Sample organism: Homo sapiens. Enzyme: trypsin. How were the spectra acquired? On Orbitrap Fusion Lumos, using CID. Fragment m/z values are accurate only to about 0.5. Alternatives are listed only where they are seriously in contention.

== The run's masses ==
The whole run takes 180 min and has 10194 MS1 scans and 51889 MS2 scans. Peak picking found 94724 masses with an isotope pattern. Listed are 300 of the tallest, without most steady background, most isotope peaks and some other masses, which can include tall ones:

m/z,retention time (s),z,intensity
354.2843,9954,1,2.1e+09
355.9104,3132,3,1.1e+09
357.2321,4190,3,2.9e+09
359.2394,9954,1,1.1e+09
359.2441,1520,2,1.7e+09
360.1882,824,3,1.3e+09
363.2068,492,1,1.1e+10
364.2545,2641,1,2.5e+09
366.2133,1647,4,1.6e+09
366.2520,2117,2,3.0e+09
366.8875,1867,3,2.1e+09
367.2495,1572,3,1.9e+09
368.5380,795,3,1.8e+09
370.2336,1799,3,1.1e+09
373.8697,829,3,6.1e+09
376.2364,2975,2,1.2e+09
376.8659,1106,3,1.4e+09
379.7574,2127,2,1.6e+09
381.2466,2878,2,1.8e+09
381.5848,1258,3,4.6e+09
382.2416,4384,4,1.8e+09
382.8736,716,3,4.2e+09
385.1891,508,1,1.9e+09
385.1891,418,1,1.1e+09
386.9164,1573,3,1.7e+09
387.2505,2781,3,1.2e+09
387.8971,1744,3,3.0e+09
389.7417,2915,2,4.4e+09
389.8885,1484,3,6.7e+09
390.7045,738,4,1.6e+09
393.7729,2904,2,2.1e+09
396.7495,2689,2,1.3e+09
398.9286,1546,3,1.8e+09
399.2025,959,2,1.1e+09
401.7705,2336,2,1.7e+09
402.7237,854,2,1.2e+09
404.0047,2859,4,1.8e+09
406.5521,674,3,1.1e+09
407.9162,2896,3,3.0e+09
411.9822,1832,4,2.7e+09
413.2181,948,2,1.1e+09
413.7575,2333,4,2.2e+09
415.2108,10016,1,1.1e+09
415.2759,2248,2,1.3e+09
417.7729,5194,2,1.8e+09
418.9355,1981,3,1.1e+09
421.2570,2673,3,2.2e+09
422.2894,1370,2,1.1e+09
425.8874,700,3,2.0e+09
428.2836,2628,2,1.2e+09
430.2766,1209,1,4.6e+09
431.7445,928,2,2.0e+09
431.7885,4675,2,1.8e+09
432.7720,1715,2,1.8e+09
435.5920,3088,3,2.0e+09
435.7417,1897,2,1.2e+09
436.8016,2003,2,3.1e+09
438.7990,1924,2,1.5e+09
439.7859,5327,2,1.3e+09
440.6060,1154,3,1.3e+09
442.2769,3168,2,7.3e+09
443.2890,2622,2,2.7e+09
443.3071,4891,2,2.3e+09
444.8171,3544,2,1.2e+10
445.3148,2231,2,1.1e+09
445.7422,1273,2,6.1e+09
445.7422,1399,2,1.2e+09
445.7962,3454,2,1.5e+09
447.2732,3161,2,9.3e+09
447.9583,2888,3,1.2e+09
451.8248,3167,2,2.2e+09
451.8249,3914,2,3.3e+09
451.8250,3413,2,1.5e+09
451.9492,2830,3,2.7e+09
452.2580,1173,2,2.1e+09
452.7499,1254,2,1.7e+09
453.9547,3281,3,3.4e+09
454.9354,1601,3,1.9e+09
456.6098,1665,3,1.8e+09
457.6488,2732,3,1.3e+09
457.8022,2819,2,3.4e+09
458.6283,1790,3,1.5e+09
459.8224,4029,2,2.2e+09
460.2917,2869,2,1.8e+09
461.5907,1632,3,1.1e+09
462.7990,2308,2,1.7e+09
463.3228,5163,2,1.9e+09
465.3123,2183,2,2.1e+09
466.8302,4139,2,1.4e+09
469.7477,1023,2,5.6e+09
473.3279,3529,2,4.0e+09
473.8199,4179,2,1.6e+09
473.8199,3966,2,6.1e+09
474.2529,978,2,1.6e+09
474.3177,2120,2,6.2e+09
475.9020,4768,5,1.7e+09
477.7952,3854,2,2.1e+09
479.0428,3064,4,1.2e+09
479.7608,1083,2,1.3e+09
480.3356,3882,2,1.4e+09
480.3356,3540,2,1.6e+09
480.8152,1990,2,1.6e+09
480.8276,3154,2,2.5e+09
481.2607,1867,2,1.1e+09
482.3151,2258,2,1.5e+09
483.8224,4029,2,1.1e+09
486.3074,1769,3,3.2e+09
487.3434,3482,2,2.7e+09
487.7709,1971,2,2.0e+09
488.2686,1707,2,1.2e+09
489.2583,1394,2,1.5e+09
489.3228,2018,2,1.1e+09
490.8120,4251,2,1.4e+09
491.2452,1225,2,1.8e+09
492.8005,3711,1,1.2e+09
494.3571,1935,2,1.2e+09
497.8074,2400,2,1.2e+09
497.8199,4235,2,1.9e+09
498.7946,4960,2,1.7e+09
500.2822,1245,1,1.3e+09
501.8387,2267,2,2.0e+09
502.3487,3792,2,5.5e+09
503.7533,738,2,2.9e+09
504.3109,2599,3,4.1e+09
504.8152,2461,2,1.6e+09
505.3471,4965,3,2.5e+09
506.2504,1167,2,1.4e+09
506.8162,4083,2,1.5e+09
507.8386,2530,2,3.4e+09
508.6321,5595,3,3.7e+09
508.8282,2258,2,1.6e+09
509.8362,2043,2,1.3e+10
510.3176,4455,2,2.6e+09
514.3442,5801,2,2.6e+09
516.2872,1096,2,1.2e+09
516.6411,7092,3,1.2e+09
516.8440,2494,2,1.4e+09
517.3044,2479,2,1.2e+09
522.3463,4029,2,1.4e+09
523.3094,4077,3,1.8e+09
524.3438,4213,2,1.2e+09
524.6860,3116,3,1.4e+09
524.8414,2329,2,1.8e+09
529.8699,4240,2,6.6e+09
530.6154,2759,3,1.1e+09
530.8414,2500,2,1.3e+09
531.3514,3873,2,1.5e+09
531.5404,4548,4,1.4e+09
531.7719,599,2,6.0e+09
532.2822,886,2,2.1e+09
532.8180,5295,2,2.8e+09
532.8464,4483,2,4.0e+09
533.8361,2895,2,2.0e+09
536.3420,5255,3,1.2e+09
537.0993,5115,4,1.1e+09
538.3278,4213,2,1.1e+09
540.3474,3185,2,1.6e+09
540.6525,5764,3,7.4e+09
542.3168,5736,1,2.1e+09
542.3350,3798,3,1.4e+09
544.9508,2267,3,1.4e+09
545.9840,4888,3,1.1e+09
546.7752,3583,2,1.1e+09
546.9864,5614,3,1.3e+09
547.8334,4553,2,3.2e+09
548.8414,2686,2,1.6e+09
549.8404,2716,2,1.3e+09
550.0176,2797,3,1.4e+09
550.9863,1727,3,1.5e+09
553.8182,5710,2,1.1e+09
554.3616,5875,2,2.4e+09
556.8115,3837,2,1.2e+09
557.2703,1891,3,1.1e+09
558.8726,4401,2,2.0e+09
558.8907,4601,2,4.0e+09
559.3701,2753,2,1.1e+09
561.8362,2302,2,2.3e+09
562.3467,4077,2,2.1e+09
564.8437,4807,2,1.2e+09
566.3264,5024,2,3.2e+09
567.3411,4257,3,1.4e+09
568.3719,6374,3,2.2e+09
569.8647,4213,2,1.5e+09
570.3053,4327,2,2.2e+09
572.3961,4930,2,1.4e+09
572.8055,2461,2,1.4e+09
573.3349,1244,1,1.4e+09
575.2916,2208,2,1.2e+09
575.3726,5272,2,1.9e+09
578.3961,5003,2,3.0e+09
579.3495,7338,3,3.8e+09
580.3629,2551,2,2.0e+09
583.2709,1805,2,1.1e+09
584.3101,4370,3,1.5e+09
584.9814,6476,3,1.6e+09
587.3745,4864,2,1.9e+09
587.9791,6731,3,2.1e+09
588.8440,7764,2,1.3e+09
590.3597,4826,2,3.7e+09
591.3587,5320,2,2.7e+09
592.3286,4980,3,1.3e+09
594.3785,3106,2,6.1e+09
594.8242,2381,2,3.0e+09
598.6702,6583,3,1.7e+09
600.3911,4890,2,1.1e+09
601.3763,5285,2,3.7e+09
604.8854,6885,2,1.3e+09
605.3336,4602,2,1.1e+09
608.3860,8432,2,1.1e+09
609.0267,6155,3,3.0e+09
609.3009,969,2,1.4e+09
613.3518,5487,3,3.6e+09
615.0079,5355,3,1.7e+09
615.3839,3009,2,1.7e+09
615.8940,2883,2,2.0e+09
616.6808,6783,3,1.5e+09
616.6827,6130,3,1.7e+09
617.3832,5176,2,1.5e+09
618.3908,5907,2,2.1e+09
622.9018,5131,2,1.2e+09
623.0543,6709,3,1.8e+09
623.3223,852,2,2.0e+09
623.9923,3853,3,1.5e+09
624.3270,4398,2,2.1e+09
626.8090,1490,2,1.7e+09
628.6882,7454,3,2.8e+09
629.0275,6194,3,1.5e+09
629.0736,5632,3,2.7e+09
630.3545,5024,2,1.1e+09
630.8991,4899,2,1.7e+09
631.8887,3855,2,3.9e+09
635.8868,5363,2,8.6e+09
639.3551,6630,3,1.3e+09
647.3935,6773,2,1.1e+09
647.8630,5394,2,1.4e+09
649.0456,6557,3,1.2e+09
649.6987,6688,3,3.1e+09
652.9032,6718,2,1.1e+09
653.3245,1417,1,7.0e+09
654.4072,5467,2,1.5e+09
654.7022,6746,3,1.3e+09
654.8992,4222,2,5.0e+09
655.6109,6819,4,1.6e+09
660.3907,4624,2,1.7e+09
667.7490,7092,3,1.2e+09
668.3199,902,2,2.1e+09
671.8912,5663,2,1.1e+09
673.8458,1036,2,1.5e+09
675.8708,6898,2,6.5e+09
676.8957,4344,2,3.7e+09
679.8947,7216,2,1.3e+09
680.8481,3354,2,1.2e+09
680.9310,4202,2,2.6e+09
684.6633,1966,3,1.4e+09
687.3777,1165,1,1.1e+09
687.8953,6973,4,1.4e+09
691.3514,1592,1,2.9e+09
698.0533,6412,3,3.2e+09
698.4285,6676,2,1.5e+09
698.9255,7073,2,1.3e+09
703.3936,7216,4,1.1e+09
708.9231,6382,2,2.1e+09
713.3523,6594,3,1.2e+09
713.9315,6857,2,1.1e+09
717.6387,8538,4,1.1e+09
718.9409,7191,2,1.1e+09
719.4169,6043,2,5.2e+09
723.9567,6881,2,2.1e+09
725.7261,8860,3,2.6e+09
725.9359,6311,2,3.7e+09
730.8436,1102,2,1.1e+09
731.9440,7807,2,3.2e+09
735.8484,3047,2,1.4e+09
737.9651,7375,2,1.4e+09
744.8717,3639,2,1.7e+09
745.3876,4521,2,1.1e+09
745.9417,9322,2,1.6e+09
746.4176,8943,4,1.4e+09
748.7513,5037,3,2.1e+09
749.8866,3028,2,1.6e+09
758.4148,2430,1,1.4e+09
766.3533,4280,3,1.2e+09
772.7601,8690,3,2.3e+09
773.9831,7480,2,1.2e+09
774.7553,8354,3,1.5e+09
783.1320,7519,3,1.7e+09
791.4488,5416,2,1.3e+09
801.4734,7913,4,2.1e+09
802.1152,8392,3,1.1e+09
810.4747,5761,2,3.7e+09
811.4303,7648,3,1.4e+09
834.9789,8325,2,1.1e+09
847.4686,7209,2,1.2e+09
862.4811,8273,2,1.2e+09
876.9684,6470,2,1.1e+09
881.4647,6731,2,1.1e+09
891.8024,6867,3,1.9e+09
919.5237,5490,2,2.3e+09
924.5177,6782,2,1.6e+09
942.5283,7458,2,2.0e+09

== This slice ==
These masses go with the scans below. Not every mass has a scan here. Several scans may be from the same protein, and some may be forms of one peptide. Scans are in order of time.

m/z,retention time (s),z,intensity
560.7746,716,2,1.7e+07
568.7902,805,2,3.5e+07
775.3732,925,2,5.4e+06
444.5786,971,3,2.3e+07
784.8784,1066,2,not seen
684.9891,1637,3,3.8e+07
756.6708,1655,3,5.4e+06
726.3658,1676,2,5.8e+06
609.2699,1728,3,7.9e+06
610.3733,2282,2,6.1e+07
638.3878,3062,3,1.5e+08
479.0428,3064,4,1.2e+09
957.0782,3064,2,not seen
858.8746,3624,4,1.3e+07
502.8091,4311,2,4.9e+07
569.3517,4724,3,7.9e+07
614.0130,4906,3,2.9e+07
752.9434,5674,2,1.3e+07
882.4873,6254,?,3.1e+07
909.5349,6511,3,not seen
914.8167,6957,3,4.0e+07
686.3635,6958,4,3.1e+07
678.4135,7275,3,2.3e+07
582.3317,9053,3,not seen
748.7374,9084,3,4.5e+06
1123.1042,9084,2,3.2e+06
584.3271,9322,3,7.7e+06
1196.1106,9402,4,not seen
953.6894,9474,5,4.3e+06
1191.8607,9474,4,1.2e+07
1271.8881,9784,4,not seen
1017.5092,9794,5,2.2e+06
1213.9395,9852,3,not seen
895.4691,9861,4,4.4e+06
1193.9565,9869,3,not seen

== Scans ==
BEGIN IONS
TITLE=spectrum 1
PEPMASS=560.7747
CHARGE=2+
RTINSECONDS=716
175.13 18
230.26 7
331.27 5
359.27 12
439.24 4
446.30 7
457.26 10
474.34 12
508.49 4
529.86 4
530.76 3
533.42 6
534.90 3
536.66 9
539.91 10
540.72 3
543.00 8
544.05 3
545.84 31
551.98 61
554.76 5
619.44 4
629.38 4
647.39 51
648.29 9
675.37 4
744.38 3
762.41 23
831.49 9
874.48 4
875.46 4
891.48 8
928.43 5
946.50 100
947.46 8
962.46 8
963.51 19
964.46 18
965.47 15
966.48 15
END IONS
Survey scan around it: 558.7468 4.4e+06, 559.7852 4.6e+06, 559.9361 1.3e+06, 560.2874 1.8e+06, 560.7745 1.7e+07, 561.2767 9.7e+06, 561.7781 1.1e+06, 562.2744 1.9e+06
Marked peaks: 175.13 y1; 331.27 a1; 359.27 b1; 446.30 b2; 457.26 y4-NH3; 474.34 y4; 533.42 b3; 551.98 precursor-H2O++; 619.44 a4; 629.38 b4-H2O; 647.39 b4; 648.29 b4 M+1; 675.37 y6; 762.41 y7; 831.49 b6; 928.43 b7-H2O; 946.50 b7; 947.46 b7 M+1
Best match: (+229.16)-ESSNPSDR 99%

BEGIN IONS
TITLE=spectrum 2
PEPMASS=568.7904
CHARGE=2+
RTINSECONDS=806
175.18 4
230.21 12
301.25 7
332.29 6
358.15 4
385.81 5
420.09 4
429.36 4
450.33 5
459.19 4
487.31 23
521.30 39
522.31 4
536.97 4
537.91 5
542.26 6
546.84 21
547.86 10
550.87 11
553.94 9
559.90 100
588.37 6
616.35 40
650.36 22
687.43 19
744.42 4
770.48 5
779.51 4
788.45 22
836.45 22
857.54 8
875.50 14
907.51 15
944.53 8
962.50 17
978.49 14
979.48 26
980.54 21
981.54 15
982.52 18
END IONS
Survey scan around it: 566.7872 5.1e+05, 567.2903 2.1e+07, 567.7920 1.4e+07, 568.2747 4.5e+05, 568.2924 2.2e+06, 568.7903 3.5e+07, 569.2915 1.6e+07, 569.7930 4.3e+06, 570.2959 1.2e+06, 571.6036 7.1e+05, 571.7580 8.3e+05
Marked peaks: 175.18 y1; 301.25 b1; 332.29 y3-NH3; 358.15 b2; 450.33 y4; 459.19 a3; 487.31 b3; 521.30 y5; 522.31 y5 M+1; 559.90 precursor-H2O++; 588.37 a4; 616.35 b4; 650.36 y6; 687.43 b5; 770.48 b6-H2O; 779.51 y7; 788.45 b6; 836.45 y8; 857.54 b7-H2O; 875.50 b7; 944.53 b8-H2O; 962.50 b8
Best match: (+229.16)-AGEEATSSR 99%

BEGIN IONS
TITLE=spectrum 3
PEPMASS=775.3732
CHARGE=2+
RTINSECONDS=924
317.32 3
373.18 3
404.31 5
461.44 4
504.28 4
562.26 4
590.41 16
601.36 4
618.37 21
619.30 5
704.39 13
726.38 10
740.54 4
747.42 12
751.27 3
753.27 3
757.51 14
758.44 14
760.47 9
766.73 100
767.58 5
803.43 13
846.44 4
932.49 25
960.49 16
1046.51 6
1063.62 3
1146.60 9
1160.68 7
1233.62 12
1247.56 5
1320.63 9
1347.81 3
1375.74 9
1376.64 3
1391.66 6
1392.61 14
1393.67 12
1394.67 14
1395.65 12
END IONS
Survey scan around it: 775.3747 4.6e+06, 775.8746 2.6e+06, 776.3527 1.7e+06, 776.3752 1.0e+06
Marked peaks: 317.32 b1; 373.18 y3-NH3; 404.31 b2; 461.44 b3; 504.28 y4; 562.26 a4; 590.41 b4; 601.36 y5-NH3; 618.37 y5; 619.30 y5 M+1; 704.39 b5; 747.42 y6; 766.73 precursor-H2O++; 803.43 b6; 846.44 y7; 932.49 b7; 960.49 y8; 1046.51 b8; 1146.60 y10; 1160.68 b9; 1233.62 y11; 1247.56 b10; 1375.74 b11; 1376.64 b11 M+1
Best match: (+229.16)-SSGENVENNSQR 99%

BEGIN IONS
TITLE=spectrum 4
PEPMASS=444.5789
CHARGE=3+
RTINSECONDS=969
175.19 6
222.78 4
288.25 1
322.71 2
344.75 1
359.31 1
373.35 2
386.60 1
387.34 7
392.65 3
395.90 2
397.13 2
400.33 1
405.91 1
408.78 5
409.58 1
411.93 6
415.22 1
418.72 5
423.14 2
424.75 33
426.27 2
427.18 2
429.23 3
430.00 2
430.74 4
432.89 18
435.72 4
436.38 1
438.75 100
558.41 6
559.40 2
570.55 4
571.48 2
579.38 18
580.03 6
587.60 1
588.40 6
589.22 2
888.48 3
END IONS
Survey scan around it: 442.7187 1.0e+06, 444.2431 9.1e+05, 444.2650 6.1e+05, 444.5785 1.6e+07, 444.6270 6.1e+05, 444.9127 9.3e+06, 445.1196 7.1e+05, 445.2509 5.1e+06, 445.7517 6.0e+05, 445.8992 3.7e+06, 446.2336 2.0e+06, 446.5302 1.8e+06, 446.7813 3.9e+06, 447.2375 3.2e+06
Marked peaks: 175.19 y1; 222.78 y3++; 387.34 b4++; 426.27 y3-H2O; 435.72 b5-H2O++; 438.75 precursor-H2O+++; 570.55 b7-H2O++; 579.38 b7++; 888.48 b5
Best match: (+229.16)-EREEDLRR 99%

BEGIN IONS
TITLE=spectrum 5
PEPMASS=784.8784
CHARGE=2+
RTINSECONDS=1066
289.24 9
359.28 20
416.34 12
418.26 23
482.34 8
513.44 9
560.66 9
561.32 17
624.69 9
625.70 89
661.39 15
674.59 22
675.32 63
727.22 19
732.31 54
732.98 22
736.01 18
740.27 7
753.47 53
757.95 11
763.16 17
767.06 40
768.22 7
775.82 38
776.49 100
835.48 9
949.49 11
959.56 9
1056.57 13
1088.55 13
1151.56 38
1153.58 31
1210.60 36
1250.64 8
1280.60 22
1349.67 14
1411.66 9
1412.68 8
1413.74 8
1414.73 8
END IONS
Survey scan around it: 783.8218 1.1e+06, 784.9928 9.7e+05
Marked peaks: 289.24 y2; 359.28 b1; 416.34 b2; 418.26 y3; 513.44 b3; 775.82 precursor-H2O++; 835.48 b6; 949.49 b7; 959.56 y8; 1056.57 y9; 1151.56 b9; 1153.58 y10; 1210.60 y11; 1280.60 b10
Best match: (+229.16)-EGPPPQNSDENR 99%

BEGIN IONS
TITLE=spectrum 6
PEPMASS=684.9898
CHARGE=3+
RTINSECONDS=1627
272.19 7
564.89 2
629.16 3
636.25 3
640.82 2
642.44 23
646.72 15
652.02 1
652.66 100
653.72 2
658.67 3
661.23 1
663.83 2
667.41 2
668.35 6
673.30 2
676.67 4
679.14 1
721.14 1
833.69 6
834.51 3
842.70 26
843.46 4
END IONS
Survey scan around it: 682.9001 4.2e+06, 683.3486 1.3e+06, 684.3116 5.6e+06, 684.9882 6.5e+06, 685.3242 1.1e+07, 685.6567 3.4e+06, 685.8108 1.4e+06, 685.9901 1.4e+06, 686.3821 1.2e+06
Marked peaks: 272.19 y2; 629.16 b9++; 652.66 precursor-H3PO4+++; 673.30 a4; 676.67 y12++; 842.70 b14-H3PO4++
Best match: (+229.16)-ADREVQAEQPSSSS(+79.97)PR 45% / (+229.16)-ADREVQAEQPSS(+79.97)SSPR 5% / (+229.16)-ADREVQAEQPSSS(+79.97)SPR 5%
The peaks do not settle the modification site.

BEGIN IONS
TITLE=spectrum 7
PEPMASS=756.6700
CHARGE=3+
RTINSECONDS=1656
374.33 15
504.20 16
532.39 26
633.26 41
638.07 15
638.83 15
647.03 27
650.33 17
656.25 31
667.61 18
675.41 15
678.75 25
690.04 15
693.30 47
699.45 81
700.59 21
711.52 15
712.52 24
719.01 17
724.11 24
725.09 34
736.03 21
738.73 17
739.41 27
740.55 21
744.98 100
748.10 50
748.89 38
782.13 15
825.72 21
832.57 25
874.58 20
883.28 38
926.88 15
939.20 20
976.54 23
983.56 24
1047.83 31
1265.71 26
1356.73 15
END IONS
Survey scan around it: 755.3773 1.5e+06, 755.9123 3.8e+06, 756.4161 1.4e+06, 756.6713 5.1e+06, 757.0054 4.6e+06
Marked peaks: 374.33 y3; 504.20 b4; 532.39 y5; 638.07 b9-H2O++; 647.03 b9++; 656.25 y17+++; 667.61 y11++; 675.41 b10++; 699.45 y18+++; 719.01 b11++; 725.09 y12++; 782.13 y13++; 825.72 y14++; 832.57 y8; 883.28 y15++; 926.88 y16++; 939.20 b16-H2O++; 976.54 y10; 983.56 y17++ or b17++; 1047.83 b18++ or y18++
Best match: (+42.01)-MENSDSNDK(+229.16)GSGDQSAAQR 99%

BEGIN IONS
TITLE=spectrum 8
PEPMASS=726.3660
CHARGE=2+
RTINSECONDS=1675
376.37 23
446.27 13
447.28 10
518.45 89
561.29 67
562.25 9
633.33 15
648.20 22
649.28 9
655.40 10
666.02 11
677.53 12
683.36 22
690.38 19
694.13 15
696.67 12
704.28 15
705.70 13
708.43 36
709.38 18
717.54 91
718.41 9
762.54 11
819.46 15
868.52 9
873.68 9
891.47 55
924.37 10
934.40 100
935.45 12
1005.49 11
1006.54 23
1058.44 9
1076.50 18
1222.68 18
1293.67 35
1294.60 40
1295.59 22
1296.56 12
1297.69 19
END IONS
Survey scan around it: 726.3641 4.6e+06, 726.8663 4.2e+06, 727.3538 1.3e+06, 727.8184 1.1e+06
Marked peaks: 376.37 y1; 446.27 b2; 518.45 y3; 561.29 b3; 562.25 b3 M+1; 633.33 y4; 690.38 b4; 717.54 precursor-H2O++; 762.54 y5; 819.46 b5; 891.47 y6; 934.40 b6; 935.45 b6 M+1; 1005.49 b7; 1006.54 y7; 1058.44 b8-H2O; 1076.50 b8
Best match: (+229.16)-SEDEEDAAK(+229.16) 99%

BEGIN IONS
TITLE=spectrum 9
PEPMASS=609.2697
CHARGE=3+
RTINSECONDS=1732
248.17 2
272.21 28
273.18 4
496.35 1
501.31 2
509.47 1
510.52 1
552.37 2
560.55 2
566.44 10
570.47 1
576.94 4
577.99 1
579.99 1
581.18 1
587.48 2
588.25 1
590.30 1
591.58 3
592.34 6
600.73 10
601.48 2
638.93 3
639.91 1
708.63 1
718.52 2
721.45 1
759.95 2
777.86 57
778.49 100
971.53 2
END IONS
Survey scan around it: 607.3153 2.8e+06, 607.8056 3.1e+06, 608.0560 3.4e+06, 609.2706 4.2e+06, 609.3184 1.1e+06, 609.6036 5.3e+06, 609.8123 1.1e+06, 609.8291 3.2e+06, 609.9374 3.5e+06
Marked peaks: 272.21 y2; 552.37 y10-H2O++; 638.93 b10++; 777.86 b12++; 971.53 b7-H2O
Best match: (+229.16)-C(+57.02)DAEAGRGDDYDPR 90%

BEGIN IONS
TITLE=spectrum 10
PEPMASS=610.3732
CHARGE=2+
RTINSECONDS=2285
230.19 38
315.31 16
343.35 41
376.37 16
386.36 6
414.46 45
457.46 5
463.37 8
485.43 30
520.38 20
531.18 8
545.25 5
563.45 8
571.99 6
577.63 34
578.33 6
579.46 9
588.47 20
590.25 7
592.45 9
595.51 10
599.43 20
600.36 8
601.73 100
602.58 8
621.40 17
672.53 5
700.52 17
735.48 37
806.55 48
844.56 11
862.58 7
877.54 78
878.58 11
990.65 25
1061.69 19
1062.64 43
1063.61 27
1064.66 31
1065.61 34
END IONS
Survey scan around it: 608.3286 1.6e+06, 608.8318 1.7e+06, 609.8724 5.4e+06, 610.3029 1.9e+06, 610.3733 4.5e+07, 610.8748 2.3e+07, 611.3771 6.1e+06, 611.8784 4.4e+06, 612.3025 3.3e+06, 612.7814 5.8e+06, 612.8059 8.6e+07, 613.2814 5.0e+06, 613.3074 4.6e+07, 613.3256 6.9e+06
Marked peaks: 315.31 a1; 343.35 b1; 376.37 y1; 386.36 a2; 414.46 b2; 457.46 a3; 463.37 y2; 485.43 b3; 520.38 y3; 599.43 b4; 600.36 b4 M+1; 601.73 precursor-H2O++; 621.40 y4; 672.53 a5; 700.52 b5; 735.48 y5; 806.55 y6; 844.56 b7; 877.54 y7; 878.58 y7 M+1
Best match: (+229.16)-LAANTGSK(+229.16) 99%

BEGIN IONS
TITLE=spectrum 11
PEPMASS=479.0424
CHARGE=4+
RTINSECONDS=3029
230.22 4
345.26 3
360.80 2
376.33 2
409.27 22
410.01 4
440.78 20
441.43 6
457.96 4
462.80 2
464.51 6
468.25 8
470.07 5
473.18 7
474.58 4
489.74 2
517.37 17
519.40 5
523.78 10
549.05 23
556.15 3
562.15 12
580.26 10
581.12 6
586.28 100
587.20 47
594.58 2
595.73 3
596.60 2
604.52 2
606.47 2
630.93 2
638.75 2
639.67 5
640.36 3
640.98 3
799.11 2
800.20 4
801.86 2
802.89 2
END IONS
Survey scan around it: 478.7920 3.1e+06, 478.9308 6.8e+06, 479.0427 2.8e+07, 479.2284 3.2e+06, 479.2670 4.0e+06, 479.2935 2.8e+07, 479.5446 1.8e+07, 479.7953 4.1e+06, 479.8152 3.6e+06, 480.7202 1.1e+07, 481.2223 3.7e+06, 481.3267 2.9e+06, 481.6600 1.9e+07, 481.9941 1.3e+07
Marked peaks: 345.26 b1; 409.27 b3++; 440.78 y3++; 517.37 b5++; 523.78 y7+++; 549.05 y5++; 606.47 y6++
Best match: (+229.16)-DK(+229.16)DTDK(+229.16)FK(+229.16) 99%

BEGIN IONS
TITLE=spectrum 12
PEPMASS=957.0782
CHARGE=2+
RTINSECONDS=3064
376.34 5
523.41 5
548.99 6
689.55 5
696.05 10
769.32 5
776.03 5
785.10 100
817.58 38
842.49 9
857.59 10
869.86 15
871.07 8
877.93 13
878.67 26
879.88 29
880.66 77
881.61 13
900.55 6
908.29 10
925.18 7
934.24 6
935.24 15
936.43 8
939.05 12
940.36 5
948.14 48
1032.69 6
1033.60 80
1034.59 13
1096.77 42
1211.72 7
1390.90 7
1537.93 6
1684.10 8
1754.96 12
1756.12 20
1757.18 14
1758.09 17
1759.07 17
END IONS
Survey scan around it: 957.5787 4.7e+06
Marked peaks: 376.34 y1; 523.41 y2; 548.99 y5++; 696.05 b6++; 776.03 y7-H2O++; 785.10 y7++; 817.58 b3; 880.66 y3; 881.61 y3 M+1; 900.55 b4-H2O; 948.14 precursor-H2O++; 1033.60 b5; 1034.59 b5 M+1; 1096.77 y5; 1211.72 y6; 1390.90 b6; 1537.93 b7
Best match: (+229.16)-DK(+229.16)DTDK(+229.16)FK(+229.16) 99%

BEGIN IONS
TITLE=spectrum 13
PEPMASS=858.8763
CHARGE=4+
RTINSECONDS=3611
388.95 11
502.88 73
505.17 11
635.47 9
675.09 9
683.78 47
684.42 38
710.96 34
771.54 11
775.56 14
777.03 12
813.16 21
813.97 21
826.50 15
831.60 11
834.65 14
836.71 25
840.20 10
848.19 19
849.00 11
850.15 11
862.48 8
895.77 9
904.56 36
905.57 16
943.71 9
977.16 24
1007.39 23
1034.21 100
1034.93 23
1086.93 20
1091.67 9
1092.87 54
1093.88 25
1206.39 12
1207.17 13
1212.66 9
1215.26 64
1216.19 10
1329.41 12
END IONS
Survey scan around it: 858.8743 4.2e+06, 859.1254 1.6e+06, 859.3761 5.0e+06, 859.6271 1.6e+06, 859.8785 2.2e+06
Marked peaks: 388.95 b4++; 502.88 b6++; 505.17 b2; 683.78 b9++; 710.96 y9++; 775.56 y10++; 777.03 b17+++; 813.16 b12++; 840.20 y11++; 862.48 y5; 904.56 y12++; 943.71 b21+++; 977.16 y22+++ or b22+++; 1034.21 y15++; 1086.93 b16++; 1091.67 y16++; 1212.66 b18-H2O++; 1215.26 y18++; 1329.41 y20++
Best match: (+229.16)-C(+57.02)DRDLDC(+57.02)SDGSDEEEC(+57.02)RIEPC(+57.02)TQK(+229.16) 99%

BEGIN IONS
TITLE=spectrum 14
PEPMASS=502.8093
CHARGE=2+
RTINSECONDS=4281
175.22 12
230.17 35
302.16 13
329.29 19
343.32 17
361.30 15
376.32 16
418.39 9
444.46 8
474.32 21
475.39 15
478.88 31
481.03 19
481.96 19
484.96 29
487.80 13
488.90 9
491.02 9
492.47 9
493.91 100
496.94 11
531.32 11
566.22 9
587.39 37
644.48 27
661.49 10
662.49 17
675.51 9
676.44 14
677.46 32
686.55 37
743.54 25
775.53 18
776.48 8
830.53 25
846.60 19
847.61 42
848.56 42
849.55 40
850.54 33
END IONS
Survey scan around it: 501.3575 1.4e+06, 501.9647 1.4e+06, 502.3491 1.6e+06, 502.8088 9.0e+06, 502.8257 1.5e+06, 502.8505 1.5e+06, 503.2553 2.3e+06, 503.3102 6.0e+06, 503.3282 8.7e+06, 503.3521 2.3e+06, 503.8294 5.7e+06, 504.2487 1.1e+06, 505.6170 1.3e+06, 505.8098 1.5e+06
Marked peaks: 175.22 y1; 302.16 y3-NH3; 361.30 b1; 418.39 y4; 474.32 b2; 493.91 precursor-H2O++; 531.32 y5; 587.39 b3; 644.48 y6; 686.55 b4; 743.54 b5; 830.53 b6
Best match: (+229.16)-MLLVGSR 99%

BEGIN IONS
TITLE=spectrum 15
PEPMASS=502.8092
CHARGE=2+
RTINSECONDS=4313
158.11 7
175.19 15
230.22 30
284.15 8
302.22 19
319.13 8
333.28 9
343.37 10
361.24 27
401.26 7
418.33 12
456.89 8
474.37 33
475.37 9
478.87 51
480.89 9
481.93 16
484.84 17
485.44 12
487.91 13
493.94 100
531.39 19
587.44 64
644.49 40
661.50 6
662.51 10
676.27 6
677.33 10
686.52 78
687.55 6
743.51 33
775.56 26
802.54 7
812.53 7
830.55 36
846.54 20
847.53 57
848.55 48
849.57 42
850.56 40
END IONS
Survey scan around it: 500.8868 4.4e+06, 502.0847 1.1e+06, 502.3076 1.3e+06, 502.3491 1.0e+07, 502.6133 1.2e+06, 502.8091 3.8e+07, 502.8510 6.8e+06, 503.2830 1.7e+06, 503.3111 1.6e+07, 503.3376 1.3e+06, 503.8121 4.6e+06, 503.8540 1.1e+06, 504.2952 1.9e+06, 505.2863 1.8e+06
The same precursor as scan 14. The peaks in common include scan 14's b3, b4, b5, b6, y1, y4, y5 and y6.
Marked peaks: 158.11 y1-NH3; 175.19 y1; 302.22 y3-NH3; 319.13 y3; 333.28 a1; 361.24 b1; 401.26 y4-NH3; 418.33 y4; 474.37 b2; 475.37 b2 M+1; 493.94 precursor-H2O++; 531.39 y5; 587.44 b3; 644.49 y6; 686.52 b4; 687.55 b4 M+1; 743.51 b5; 802.54 a6; 812.53 b6-H2O; 830.55 b6
Best match: (+229.16)-MLLVGSR 99%

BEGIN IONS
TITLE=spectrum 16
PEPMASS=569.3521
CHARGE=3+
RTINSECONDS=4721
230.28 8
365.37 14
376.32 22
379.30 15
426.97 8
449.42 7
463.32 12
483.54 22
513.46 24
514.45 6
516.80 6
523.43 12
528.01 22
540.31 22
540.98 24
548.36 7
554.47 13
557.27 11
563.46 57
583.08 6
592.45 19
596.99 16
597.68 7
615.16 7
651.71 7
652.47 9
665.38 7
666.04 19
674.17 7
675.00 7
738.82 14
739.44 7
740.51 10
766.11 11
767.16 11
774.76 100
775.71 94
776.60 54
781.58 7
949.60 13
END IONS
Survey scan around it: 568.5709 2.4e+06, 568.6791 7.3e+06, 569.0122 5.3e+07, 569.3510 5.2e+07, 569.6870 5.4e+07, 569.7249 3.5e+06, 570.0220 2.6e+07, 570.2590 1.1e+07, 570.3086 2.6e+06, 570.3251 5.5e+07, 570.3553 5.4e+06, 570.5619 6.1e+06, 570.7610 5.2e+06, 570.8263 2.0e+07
Marked peaks: 376.32 y1; 379.30 b3++; 426.97 y5++; 463.32 b5++; 523.43 y2; 528.01 b6++; 563.46 precursor-H2O+++; 592.45 b7++; 652.47 y3; 666.04 b8++; 740.51 b3-NH3; 781.58 y4; 949.60 y6
Best match: (+229.16)-GK(+229.16)LPAEEFK(+229.16) 99%

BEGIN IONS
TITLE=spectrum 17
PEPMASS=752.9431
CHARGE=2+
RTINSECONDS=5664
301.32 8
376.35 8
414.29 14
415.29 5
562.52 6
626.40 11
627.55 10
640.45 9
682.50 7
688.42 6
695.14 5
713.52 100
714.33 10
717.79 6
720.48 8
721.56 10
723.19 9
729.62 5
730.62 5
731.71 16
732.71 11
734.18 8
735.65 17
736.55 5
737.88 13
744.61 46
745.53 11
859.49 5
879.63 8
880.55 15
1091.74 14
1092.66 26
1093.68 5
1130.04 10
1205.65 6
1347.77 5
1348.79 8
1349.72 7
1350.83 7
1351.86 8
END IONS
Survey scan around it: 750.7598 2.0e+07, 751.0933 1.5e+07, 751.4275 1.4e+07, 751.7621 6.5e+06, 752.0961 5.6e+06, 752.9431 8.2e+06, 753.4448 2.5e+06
Marked peaks: 301.32 b1; 376.35 y1; 414.29 b2; 415.29 b2 M+1; 562.52 y3; 626.40 b4; 713.52 b5; 714.33 b5 M+1; 879.63 y6; 1091.74 y8
Best match: (+229.16)-ALPDSMVSVK(+229.16) 98%

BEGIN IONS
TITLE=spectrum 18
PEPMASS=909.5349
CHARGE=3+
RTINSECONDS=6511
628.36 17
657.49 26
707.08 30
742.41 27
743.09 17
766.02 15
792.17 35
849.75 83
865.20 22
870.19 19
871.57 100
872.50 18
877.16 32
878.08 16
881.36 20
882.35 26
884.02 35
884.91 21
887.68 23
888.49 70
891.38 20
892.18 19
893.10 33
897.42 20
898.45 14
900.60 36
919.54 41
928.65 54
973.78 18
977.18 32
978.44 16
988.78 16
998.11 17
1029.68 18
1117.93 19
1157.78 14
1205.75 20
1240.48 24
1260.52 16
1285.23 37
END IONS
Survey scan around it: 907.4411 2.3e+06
Marked peaks: 628.36 y4-NH3; 657.49 b9++; 707.08 b10++; 742.41 b11++; 792.17 b12++; 849.75 b13++; 871.57 y6; 872.50 y6 M+1; 884.02 b14-H2O++; 891.38 y16++; 893.10 b14++; 919.54 b15-H2O++; 928.65 b15++; 977.18 b16++; 1029.68 y8; 1205.75 y20++
Best match: (+229.16)-SPSSK(+229.16)PSLAVAVDSAPEVAVK(+229.16) 99%

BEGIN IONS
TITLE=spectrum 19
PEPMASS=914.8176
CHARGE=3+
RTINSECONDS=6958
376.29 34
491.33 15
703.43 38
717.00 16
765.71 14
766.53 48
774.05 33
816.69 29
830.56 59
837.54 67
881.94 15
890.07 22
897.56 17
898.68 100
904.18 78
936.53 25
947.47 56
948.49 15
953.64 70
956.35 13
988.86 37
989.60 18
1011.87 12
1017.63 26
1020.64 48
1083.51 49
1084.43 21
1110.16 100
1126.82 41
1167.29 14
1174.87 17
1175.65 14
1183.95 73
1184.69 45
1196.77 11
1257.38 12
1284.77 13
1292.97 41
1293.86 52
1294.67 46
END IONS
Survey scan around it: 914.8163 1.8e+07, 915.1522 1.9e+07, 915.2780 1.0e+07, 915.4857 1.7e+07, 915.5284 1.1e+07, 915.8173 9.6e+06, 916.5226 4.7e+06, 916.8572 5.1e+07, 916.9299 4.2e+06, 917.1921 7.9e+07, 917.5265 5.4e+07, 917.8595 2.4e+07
Marked peaks: 376.29 y1; 491.33 y2 or b2; 703.43 b4; 717.00 b8++; 766.53 y5; 774.05 b9++; 830.56 b10++; 837.54 y6; 898.68 y12++; 904.18 b11++; 936.53 y7; 947.47 b6; 948.49 b6 M+1; 953.64 b12++; 956.35 y13++; 988.86 b13++; 1017.63 b14++; 1020.64 y14++; 1083.51 y8; 1084.43 y8 M+1; 1126.82 y16++ or b16++; 1183.95 y17++ or b17++; 1196.77 y9
Best match: (+229.16)-FNPDEDK(+229.16)QNLFVAGMSDK(+229.16) 99%

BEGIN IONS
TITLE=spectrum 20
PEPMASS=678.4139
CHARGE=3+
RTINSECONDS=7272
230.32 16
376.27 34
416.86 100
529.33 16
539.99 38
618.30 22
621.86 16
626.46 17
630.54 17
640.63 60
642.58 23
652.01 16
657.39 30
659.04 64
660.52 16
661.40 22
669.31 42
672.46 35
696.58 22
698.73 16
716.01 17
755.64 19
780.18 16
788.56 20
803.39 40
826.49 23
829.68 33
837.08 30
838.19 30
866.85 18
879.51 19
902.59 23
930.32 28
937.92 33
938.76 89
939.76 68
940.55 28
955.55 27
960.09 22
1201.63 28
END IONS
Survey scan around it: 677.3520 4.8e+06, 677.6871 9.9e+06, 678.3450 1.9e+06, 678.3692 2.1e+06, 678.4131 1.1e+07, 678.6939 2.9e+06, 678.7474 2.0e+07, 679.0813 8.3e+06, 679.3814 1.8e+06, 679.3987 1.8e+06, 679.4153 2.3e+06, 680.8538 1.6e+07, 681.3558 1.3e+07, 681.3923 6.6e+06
Marked peaks: 376.27 y1; 416.86 y3++; 529.33 b3; 539.99 y5++; 672.46 precursor-H2O+++; 696.58 y8++; 780.18 b10++; 788.56 y10++; 826.49 b6; 829.68 b11++; 838.19 y11++; 955.55 b7; 1201.63 b9
Best match: (+229.16)-EVALLAEMDK(+229.16)VK(+229.16) 99%

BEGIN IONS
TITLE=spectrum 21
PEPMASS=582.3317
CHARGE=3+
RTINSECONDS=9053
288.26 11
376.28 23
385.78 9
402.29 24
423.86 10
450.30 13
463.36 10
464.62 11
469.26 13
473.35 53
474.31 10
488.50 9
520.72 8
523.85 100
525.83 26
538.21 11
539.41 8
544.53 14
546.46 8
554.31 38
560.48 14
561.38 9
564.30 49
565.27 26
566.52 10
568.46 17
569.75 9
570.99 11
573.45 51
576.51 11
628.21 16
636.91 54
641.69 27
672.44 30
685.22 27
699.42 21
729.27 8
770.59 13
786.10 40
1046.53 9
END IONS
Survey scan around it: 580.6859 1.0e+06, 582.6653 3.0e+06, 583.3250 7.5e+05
Marked peaks: 288.26 y2; 402.29 y3; 423.86 y7++; 450.30 b7++; 473.35 y4; 474.31 y4 M+1; 488.50 y8++; 523.85 y9++ or b8++; 568.46 y5-H2O; 576.51 precursor-H2O+++; 636.91 b10++; 672.44 b11++; 699.42 y6 or b5; 729.27 b12++; 770.59 b6; 786.10 b13++; 1046.53 b8 or y9
Best match: (+229.16)-VGIEAAEM(+15.99)LLANLR 99%

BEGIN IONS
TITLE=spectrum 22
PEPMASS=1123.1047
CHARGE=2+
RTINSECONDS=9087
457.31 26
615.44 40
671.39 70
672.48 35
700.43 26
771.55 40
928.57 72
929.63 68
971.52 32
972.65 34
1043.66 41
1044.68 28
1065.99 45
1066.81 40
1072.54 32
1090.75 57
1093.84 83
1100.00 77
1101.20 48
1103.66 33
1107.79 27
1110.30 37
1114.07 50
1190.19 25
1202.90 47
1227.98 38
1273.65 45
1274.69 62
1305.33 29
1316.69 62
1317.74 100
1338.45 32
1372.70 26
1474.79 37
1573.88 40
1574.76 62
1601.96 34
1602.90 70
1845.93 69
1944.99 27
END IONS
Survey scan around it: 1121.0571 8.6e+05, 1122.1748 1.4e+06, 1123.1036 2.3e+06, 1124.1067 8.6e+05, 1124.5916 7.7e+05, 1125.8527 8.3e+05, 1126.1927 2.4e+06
Marked peaks: 457.31 b3; 615.44 a4; 671.39 y6; 672.48 y6 M+1; 700.43 b5; 771.55 b6; 928.57 y9; 971.52 b8; 972.65 y19++; 1043.66 y10; 1044.68 y10 M+1; 1273.65 y12; 1316.69 b11; 1372.70 y13; 1573.88 b14; 1601.96 y16
Best match: (+229.16)-AVGWGATVMVDAADLVVQGR selected as M+1 98%

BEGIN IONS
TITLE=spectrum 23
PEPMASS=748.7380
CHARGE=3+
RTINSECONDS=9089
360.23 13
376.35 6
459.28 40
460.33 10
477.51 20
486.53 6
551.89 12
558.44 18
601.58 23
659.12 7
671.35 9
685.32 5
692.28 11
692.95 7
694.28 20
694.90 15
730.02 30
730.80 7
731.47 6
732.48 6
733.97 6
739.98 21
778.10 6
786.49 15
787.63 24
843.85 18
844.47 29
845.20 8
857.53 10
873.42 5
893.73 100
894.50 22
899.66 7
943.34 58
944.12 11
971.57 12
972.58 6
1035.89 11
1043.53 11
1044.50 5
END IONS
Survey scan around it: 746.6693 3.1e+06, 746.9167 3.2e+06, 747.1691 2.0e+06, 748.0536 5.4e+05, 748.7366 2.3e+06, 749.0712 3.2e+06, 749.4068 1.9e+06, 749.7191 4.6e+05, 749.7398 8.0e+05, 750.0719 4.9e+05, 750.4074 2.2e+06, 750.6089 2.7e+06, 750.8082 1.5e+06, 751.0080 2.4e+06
Marked peaks: 360.23 y3; 459.28 y4; 460.33 y4 M+1; 551.89 b9++; 558.44 y5; 601.58 b10++; 659.12 b11++; 671.35 y6; 685.32 b12-H2O++; 694.28 b12++; 730.02 b13++; 786.49 y7; 787.63 b14++; 843.85 b15++; 857.53 y8; 893.73 b16++; 943.34 b17++; 971.57 b8; 1035.89 b19++; 1043.53 y10; 1044.50 y10 M+1
Best match: (+229.16)-AVGWGATVMVDAADLVVQGR 99%

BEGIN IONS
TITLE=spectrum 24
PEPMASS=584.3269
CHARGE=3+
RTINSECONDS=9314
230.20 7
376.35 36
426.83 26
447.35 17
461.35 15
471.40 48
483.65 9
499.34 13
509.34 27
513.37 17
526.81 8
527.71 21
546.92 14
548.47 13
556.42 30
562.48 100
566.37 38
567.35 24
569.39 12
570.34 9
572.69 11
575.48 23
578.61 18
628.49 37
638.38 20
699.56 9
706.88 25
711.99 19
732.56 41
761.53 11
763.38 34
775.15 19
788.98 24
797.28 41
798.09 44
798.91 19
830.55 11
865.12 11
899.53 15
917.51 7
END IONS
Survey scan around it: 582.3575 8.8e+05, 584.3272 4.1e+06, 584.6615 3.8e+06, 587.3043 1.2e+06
Marked peaks: 461.35 b7++; 471.40 a3; 499.34 b3; 562.48 y10++; 569.39 y5-NH3; 578.61 precursor-H2O+++; 628.49 b4; 699.56 y6 or b5; 711.99 y13++; 732.56 b12++; 788.98 b13++; 830.55 y7
Best match: (+229.16)-VGIEAAEMLLANLR plus a sodium ion in place of a proton (+21.982 Da), site not determined 40%

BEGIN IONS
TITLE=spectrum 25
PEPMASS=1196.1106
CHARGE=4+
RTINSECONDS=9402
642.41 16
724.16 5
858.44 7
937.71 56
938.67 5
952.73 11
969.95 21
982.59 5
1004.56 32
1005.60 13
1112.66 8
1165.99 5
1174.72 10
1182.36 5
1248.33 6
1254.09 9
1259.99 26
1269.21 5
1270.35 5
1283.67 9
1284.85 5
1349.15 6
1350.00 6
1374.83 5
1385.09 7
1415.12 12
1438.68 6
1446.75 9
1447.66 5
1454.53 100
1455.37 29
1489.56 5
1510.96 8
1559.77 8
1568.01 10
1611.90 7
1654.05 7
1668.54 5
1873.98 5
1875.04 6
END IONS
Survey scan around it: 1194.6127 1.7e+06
Marked peaks: 642.41 b9++; 858.44 b5; 937.71 y22+++ or b14++; 969.95 y23+++; 1004.56 y9; 1005.60 y9 M+1; 1112.66 y27+++; 1174.72 y18++; 1283.67 b9; 1284.85 b9 M+1; 1349.15 y21++; 1446.75 b10; 1447.66 b10 M+1; 1454.53 y23++; 1510.96 y24++; 1559.77 b11; 1568.01 y25++; 1654.05 b26++; 1873.98 b14; 1875.04 b14 M+1
Best match: (+229.16)-QQEQDPTNLYISNLPLSM(+15.99)DEQELENMLK(+229.16)PFGQVISTR selected as M+1 45% / (+229.16)-QQEQDPTNLYISNLPLSMDEQELENM(+15.99)LK(+229.16)PFGQVISTR selected as M+1 40%
The peaks do not settle the modification site.

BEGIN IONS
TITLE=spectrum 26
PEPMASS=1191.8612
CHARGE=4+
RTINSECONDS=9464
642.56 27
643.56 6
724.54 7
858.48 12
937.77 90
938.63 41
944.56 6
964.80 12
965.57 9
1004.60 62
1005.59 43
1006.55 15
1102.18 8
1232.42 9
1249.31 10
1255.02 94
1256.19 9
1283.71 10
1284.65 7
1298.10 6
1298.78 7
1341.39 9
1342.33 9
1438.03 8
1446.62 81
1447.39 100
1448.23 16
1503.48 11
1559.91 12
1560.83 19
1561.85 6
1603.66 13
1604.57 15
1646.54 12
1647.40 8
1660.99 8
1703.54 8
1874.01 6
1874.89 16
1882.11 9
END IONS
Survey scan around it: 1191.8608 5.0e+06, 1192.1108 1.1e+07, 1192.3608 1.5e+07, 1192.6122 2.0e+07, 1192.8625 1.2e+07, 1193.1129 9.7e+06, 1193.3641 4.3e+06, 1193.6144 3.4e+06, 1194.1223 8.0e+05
Marked peaks: 642.56 b9++; 858.48 b5; 937.77 b14++; 964.80 y23+++; 1004.60 y9; 1005.59 y9 M+1; 1232.42 y19++; 1283.71 b9; 1284.65 b9 M+1; 1298.10 y20++; 1341.39 y21++; 1446.62 y23++ or b10; 1559.91 b11 or y25++; 1603.66 y26++; 1874.01 b14
Best match: (+229.16)-QQEQDPTNLYISNLPLSMDEQELENMLK(+229.16)PFGQVISTR 90%

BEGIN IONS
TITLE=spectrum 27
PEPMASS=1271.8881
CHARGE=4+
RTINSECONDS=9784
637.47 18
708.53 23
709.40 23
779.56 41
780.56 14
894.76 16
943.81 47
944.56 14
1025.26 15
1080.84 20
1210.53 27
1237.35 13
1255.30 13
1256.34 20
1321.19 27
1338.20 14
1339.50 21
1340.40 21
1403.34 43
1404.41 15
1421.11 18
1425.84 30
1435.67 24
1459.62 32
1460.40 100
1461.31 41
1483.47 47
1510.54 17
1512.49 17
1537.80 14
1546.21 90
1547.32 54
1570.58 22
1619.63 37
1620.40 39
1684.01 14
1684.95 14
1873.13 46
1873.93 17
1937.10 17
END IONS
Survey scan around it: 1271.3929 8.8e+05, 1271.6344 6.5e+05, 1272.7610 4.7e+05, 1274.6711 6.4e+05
Marked peaks: 637.47 y3; 708.53 y4; 779.56 y5; 780.56 y5 M+1; 943.81 b12++; 1210.53 b17++; 1339.50 b19++; 1403.34 b20++; 1459.62 b21++; 1510.54 b22++; 1546.21 b23++; 1570.58 y25++; 1619.63 b24++; 1684.01 b25++
Best match: (+229.16)-LQIQC(+57.02)VVEDDK(+229.16)VGTDM(+15.99)LEEQITAFEDYVQSMDVAAFNK(+229.16) selected as M+2 65% / (+229.16)-LQ(+0.98)IQC(+57.02)VVEDDK(+229.16)VGTDM(+15.99)LEEQITAFEDYVQSMDVAAFNK(+229.16) selected as M+1 10% / (+229.16)-LQIQC(+57.02)VVEDDK(+229.16)VGTDMLEEQITAFEDYVQSM(+15.99)DVAAFNK(+229.16) selected as M+2 10% / (+229.16)-LQIQ(+0.98)C(+57.02)VVEDDK(+229.16)VGTDM(+15.99)LEEQITAFEDYVQSMDVAAFNK(+229.16) selected as M+1 5%

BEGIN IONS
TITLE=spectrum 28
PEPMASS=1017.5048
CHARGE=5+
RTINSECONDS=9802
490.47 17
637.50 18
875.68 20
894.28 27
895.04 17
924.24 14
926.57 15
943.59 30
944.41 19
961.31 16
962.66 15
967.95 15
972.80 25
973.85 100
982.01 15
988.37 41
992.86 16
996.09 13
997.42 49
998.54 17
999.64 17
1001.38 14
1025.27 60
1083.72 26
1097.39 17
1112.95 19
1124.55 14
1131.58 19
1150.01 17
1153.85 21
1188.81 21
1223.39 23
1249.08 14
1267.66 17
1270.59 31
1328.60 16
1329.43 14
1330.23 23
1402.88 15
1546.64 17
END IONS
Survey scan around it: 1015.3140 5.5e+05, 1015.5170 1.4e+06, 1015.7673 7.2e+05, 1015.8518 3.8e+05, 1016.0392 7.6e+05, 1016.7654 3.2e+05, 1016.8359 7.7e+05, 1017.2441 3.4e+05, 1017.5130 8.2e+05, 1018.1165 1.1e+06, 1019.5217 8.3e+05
Marked peaks: 490.47 y2; 637.50 y3; 972.80 b6 or b13++; 997.42 y15++; 1124.55 y8; 1546.64 b23++
Best match: (+229.16)-LQ(+0.98)IQC(+57.02)VVEDDK(+229.16)VGTDM(+15.99)LEEQITAFEDYVQSMDVAAFNK(+229.16) 10% / (+229.16)-LQIQ(+0.98)C(+57.02)VVEDDK(+229.16)VGTDM(+15.99)LEEQITAFEDYVQSMDVAAFNK(+229.16) 10% / (+229.16)-LQIQC(+57.02)VVEDDK(+229.16)VGTDM(+15.99)LEEQITAFEDYVQ(+0.98)SMDVAAFNK(+229.16) 10% / (+229.16)-LQIQC(+57.02)VVEDDK(+229.16)VGTDM(+15.99)LEEQ(+0.98)ITAFEDYVQSMDVAAFNK(+229.16) 5%
The peaks do not settle the modification site.

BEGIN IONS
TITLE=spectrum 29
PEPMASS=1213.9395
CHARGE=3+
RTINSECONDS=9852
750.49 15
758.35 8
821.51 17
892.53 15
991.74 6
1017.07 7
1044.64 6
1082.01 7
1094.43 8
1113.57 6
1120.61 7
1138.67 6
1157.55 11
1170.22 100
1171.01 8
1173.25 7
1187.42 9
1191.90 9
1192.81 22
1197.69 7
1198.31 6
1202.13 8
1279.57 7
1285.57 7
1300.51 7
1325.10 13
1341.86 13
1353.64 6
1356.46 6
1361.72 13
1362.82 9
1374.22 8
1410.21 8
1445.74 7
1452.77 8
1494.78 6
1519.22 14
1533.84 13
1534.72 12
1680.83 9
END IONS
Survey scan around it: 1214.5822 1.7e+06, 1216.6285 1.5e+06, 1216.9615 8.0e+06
Marked peaks: 750.49 y4; 821.51 y5; 892.53 y6; 991.74 y7; 1120.61 b8; 1170.22 b27+++; 1192.81 b19-H2O++; 1325.10 b21++ or y21++; 1361.72 b10; 1362.82 b10 M+1; 1374.22 b22++; 1452.77 y11; 1533.84 b12 or y12-H2O; 1680.83 b13
Best match: (+229.16)-VGTDM(+15.99)LEEQITAFEDYVQSMDVAAFNK(+229.16)I selected as M+1 90%

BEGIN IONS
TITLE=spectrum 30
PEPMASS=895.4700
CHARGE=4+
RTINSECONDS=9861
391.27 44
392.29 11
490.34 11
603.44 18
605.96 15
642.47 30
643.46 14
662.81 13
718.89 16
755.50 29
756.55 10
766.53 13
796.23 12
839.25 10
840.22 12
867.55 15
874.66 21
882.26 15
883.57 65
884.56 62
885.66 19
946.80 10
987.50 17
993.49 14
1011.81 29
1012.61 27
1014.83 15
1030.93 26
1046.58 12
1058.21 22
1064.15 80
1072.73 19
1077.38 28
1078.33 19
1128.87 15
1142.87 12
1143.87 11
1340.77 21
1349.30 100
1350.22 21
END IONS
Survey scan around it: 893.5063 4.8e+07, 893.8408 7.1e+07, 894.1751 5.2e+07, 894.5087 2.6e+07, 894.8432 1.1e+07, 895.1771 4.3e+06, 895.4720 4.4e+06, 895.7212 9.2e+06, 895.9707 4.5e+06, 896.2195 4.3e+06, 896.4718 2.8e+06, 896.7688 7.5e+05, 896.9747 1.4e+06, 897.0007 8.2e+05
Marked peaks: 391.27 y3; 392.29 y3 M+1; 490.34 y4; 603.44 y5; 642.47 b4; 643.46 b4 M+1; 755.50 b5; 756.55 b5 M+1; 766.53 y6; 840.22 b13++; 867.55 y7; 883.57 b6; 1011.81 b16-H2O++; 1077.38 b17++; 1128.87 y19++; 1142.87 b18++
Best match: (+229.16)-LEGLIQPDDLINQLTFIMDANQTYLVSER 90%

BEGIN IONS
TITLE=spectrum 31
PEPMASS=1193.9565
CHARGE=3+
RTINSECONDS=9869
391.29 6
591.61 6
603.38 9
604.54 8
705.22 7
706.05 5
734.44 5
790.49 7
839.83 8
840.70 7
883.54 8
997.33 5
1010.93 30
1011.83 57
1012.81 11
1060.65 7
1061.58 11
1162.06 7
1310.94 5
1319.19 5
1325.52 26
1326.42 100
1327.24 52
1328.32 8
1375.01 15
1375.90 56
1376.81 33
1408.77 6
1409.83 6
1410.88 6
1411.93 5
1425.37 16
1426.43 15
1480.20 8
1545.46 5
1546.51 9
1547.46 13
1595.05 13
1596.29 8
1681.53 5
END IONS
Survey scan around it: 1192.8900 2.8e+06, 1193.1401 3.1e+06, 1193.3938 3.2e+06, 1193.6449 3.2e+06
Marked peaks: 391.29 y3; 603.38 y5; 883.54 b6; 1011.83 b16-H2O++; 1595.05 b26++
Best match: (+229.16)-LEGLIQPDDLINQLTFIMDANQTYLVSER selected as M+1 60%

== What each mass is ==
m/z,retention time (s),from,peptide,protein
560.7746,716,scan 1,(+229.16)-ESSNPSDR,RBMX2
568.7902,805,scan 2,(+229.16)-AGEEATSSR,ARHGAP18
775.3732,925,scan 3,(+229.16)-SSGENVENNSQR,RLIM
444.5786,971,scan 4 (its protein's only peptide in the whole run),(+229.16)-EREEDLRR,RRAGA (or a close relative) (rests on one peptide)
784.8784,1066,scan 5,(+229.16)-EGPPPQNSDENR,RLIM
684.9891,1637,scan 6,(+229.16)-ADREVQAEQPSSSS(+79.97)PR (only a guess),"RBMX2, if the peptide is right"
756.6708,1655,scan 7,(+42.01)-MENSDSNDK(+229.16)GSGDQSAAQR,RLIM
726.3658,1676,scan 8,(+229.16)-SEDEEDAAK(+229.16),RTCA
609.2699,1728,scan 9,(+229.16)-C(+57.02)DAEAGRGDDYDPR,MYCBP2
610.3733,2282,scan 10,(+229.16)-LAANTGSK(+229.16),TFB1M
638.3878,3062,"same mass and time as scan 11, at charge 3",(+229.16)-DK(+229.16)DTDK(+229.16)FK(+229.16),EIF4H
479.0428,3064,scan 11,(+229.16)-DK(+229.16)DTDK(+229.16)FK(+229.16),EIF4H
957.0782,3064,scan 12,(+229.16)-DK(+229.16)DTDK(+229.16)FK(+229.16),EIF4H
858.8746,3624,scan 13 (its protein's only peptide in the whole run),(+229.16)-C(+57.02)DRDLDC(+57.02)SDGSDEEEC(+57.02)RIEPC(+57.02)TQK(+229.16),CD320 (rests on one peptide)
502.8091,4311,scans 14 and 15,(+229.16)-MLLVGSR,HIP1
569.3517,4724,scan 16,(+229.16)-GK(+229.16)LPAEEFK(+229.16),PNKP
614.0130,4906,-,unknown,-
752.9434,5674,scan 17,(+229.16)-ALPDSMVSVK(+229.16),NBR1
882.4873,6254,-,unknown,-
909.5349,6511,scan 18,(+229.16)-SPSSK(+229.16)PSLAVAVDSAPEVAVK(+229.16),CDC40
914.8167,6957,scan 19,(+229.16)-FNPDEDK(+229.16)QNLFVAGMSDK(+229.16),CDC40
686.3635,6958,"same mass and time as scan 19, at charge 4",(+229.16)-FNPDEDK(+229.16)QNLFVAGMSDK(+229.16),CDC40
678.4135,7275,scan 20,(+229.16)-EVALLAEMDK(+229.16)VK(+229.16),SPATS2
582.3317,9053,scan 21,(+229.16)-VGIEAAEM(+15.99)LLANLR,RTCA
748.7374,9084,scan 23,(+229.16)-AVGWGATVMVDAADLVVQGR,HIP1
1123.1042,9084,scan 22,(+229.16)-AVGWGATVMVDAADLVVQGR selected as M+1,HIP1
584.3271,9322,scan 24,"(+229.16)-VGIEAAEMLLANLR and a sodium ion in place of a proton (+21.982 Da), position not fixed by the fragments (only a guess)","RTCA, if the peptide is right"
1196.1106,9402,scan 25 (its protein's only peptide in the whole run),(+229.16)-QQEQDPTNLYISNLPLSM(+15.99)DEQELENMLK(+229.16)PFGQVISTR selected as M+1 (site uncertain),RBMS1 (rests on one peptide)
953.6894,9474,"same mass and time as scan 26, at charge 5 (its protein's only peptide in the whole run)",(+229.16)-QQEQDPTNLYISNLPLSMDEQELENMLK(+229.16)PFGQVISTR,RBMS1 (rests on one peptide)
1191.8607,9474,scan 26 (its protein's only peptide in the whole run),(+229.16)-QQEQDPTNLYISNLPLSMDEQELENMLK(+229.16)PFGQVISTR,RBMS1 (rests on one peptide)
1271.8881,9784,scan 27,(+229.16)-LQIQC(+57.02)VVEDDK(+229.16)VGTDM(+15.99)LEEQITAFEDYVQSMDVAAFNK(+229.16) selected as M+2 (modification uncertain),EEF1B2
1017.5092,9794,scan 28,(+229.16)-LQ(+0.98)IQC(+57.02)VVEDDK(+229.16)VGTDM(+15.99)LEEQITAFEDYVQSMDVAAFNK(+229.16) (only a guess),"EEF1B2, if the peptide is right"
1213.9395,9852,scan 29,(+229.16)-VGTDM(+15.99)LEEQITAFEDYVQSMDVAAFNK(+229.16)I selected as M+1,EEF1B2
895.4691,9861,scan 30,(+229.16)-LEGLIQPDDLINQLTFIMDANQTYLVSER,FAF2
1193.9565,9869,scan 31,(+229.16)-LEGLIQPDDLINQLTFIMDANQTYLVSER selected as M+1 (uncertain),"FAF2, if the peptide is right"

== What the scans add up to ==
- Scans 3, 5 and 7: 3 peptides of E3 ubiquitin-protein ligase RLIM (RLIM, Q9NVW2). These scans cover residues 1-19, 73-84 and 163-174 of its 624 residues.
- Scans 8 and 21: 2 peptides of RNA 3'-terminal phosphate cyclase (RTCA, O00442). These scans cover residues 273-286 and 341-349 of its 366 residues. Scan 24 may belong here too.
- Scans 14, 15, 22 and 23: 2 peptides of Huntingtin-interacting protein 1 (HIP1, O00291). These scans cover residues 622-628 and 878-897 of its 1037 residues.
- Scans 18 and 19: 2 peptides of Pre-mRNA-processing factor 17 (CDC40, O60508). These scans cover residues 43-63 and 381-398 of its 579 residues.
- Scans 27 and 29: 2 peptides of Elongation factor 1-beta (EEF1B2, P24534). These scans cover residues 187-225 of its 225 residues. Scan 28 may belong here too.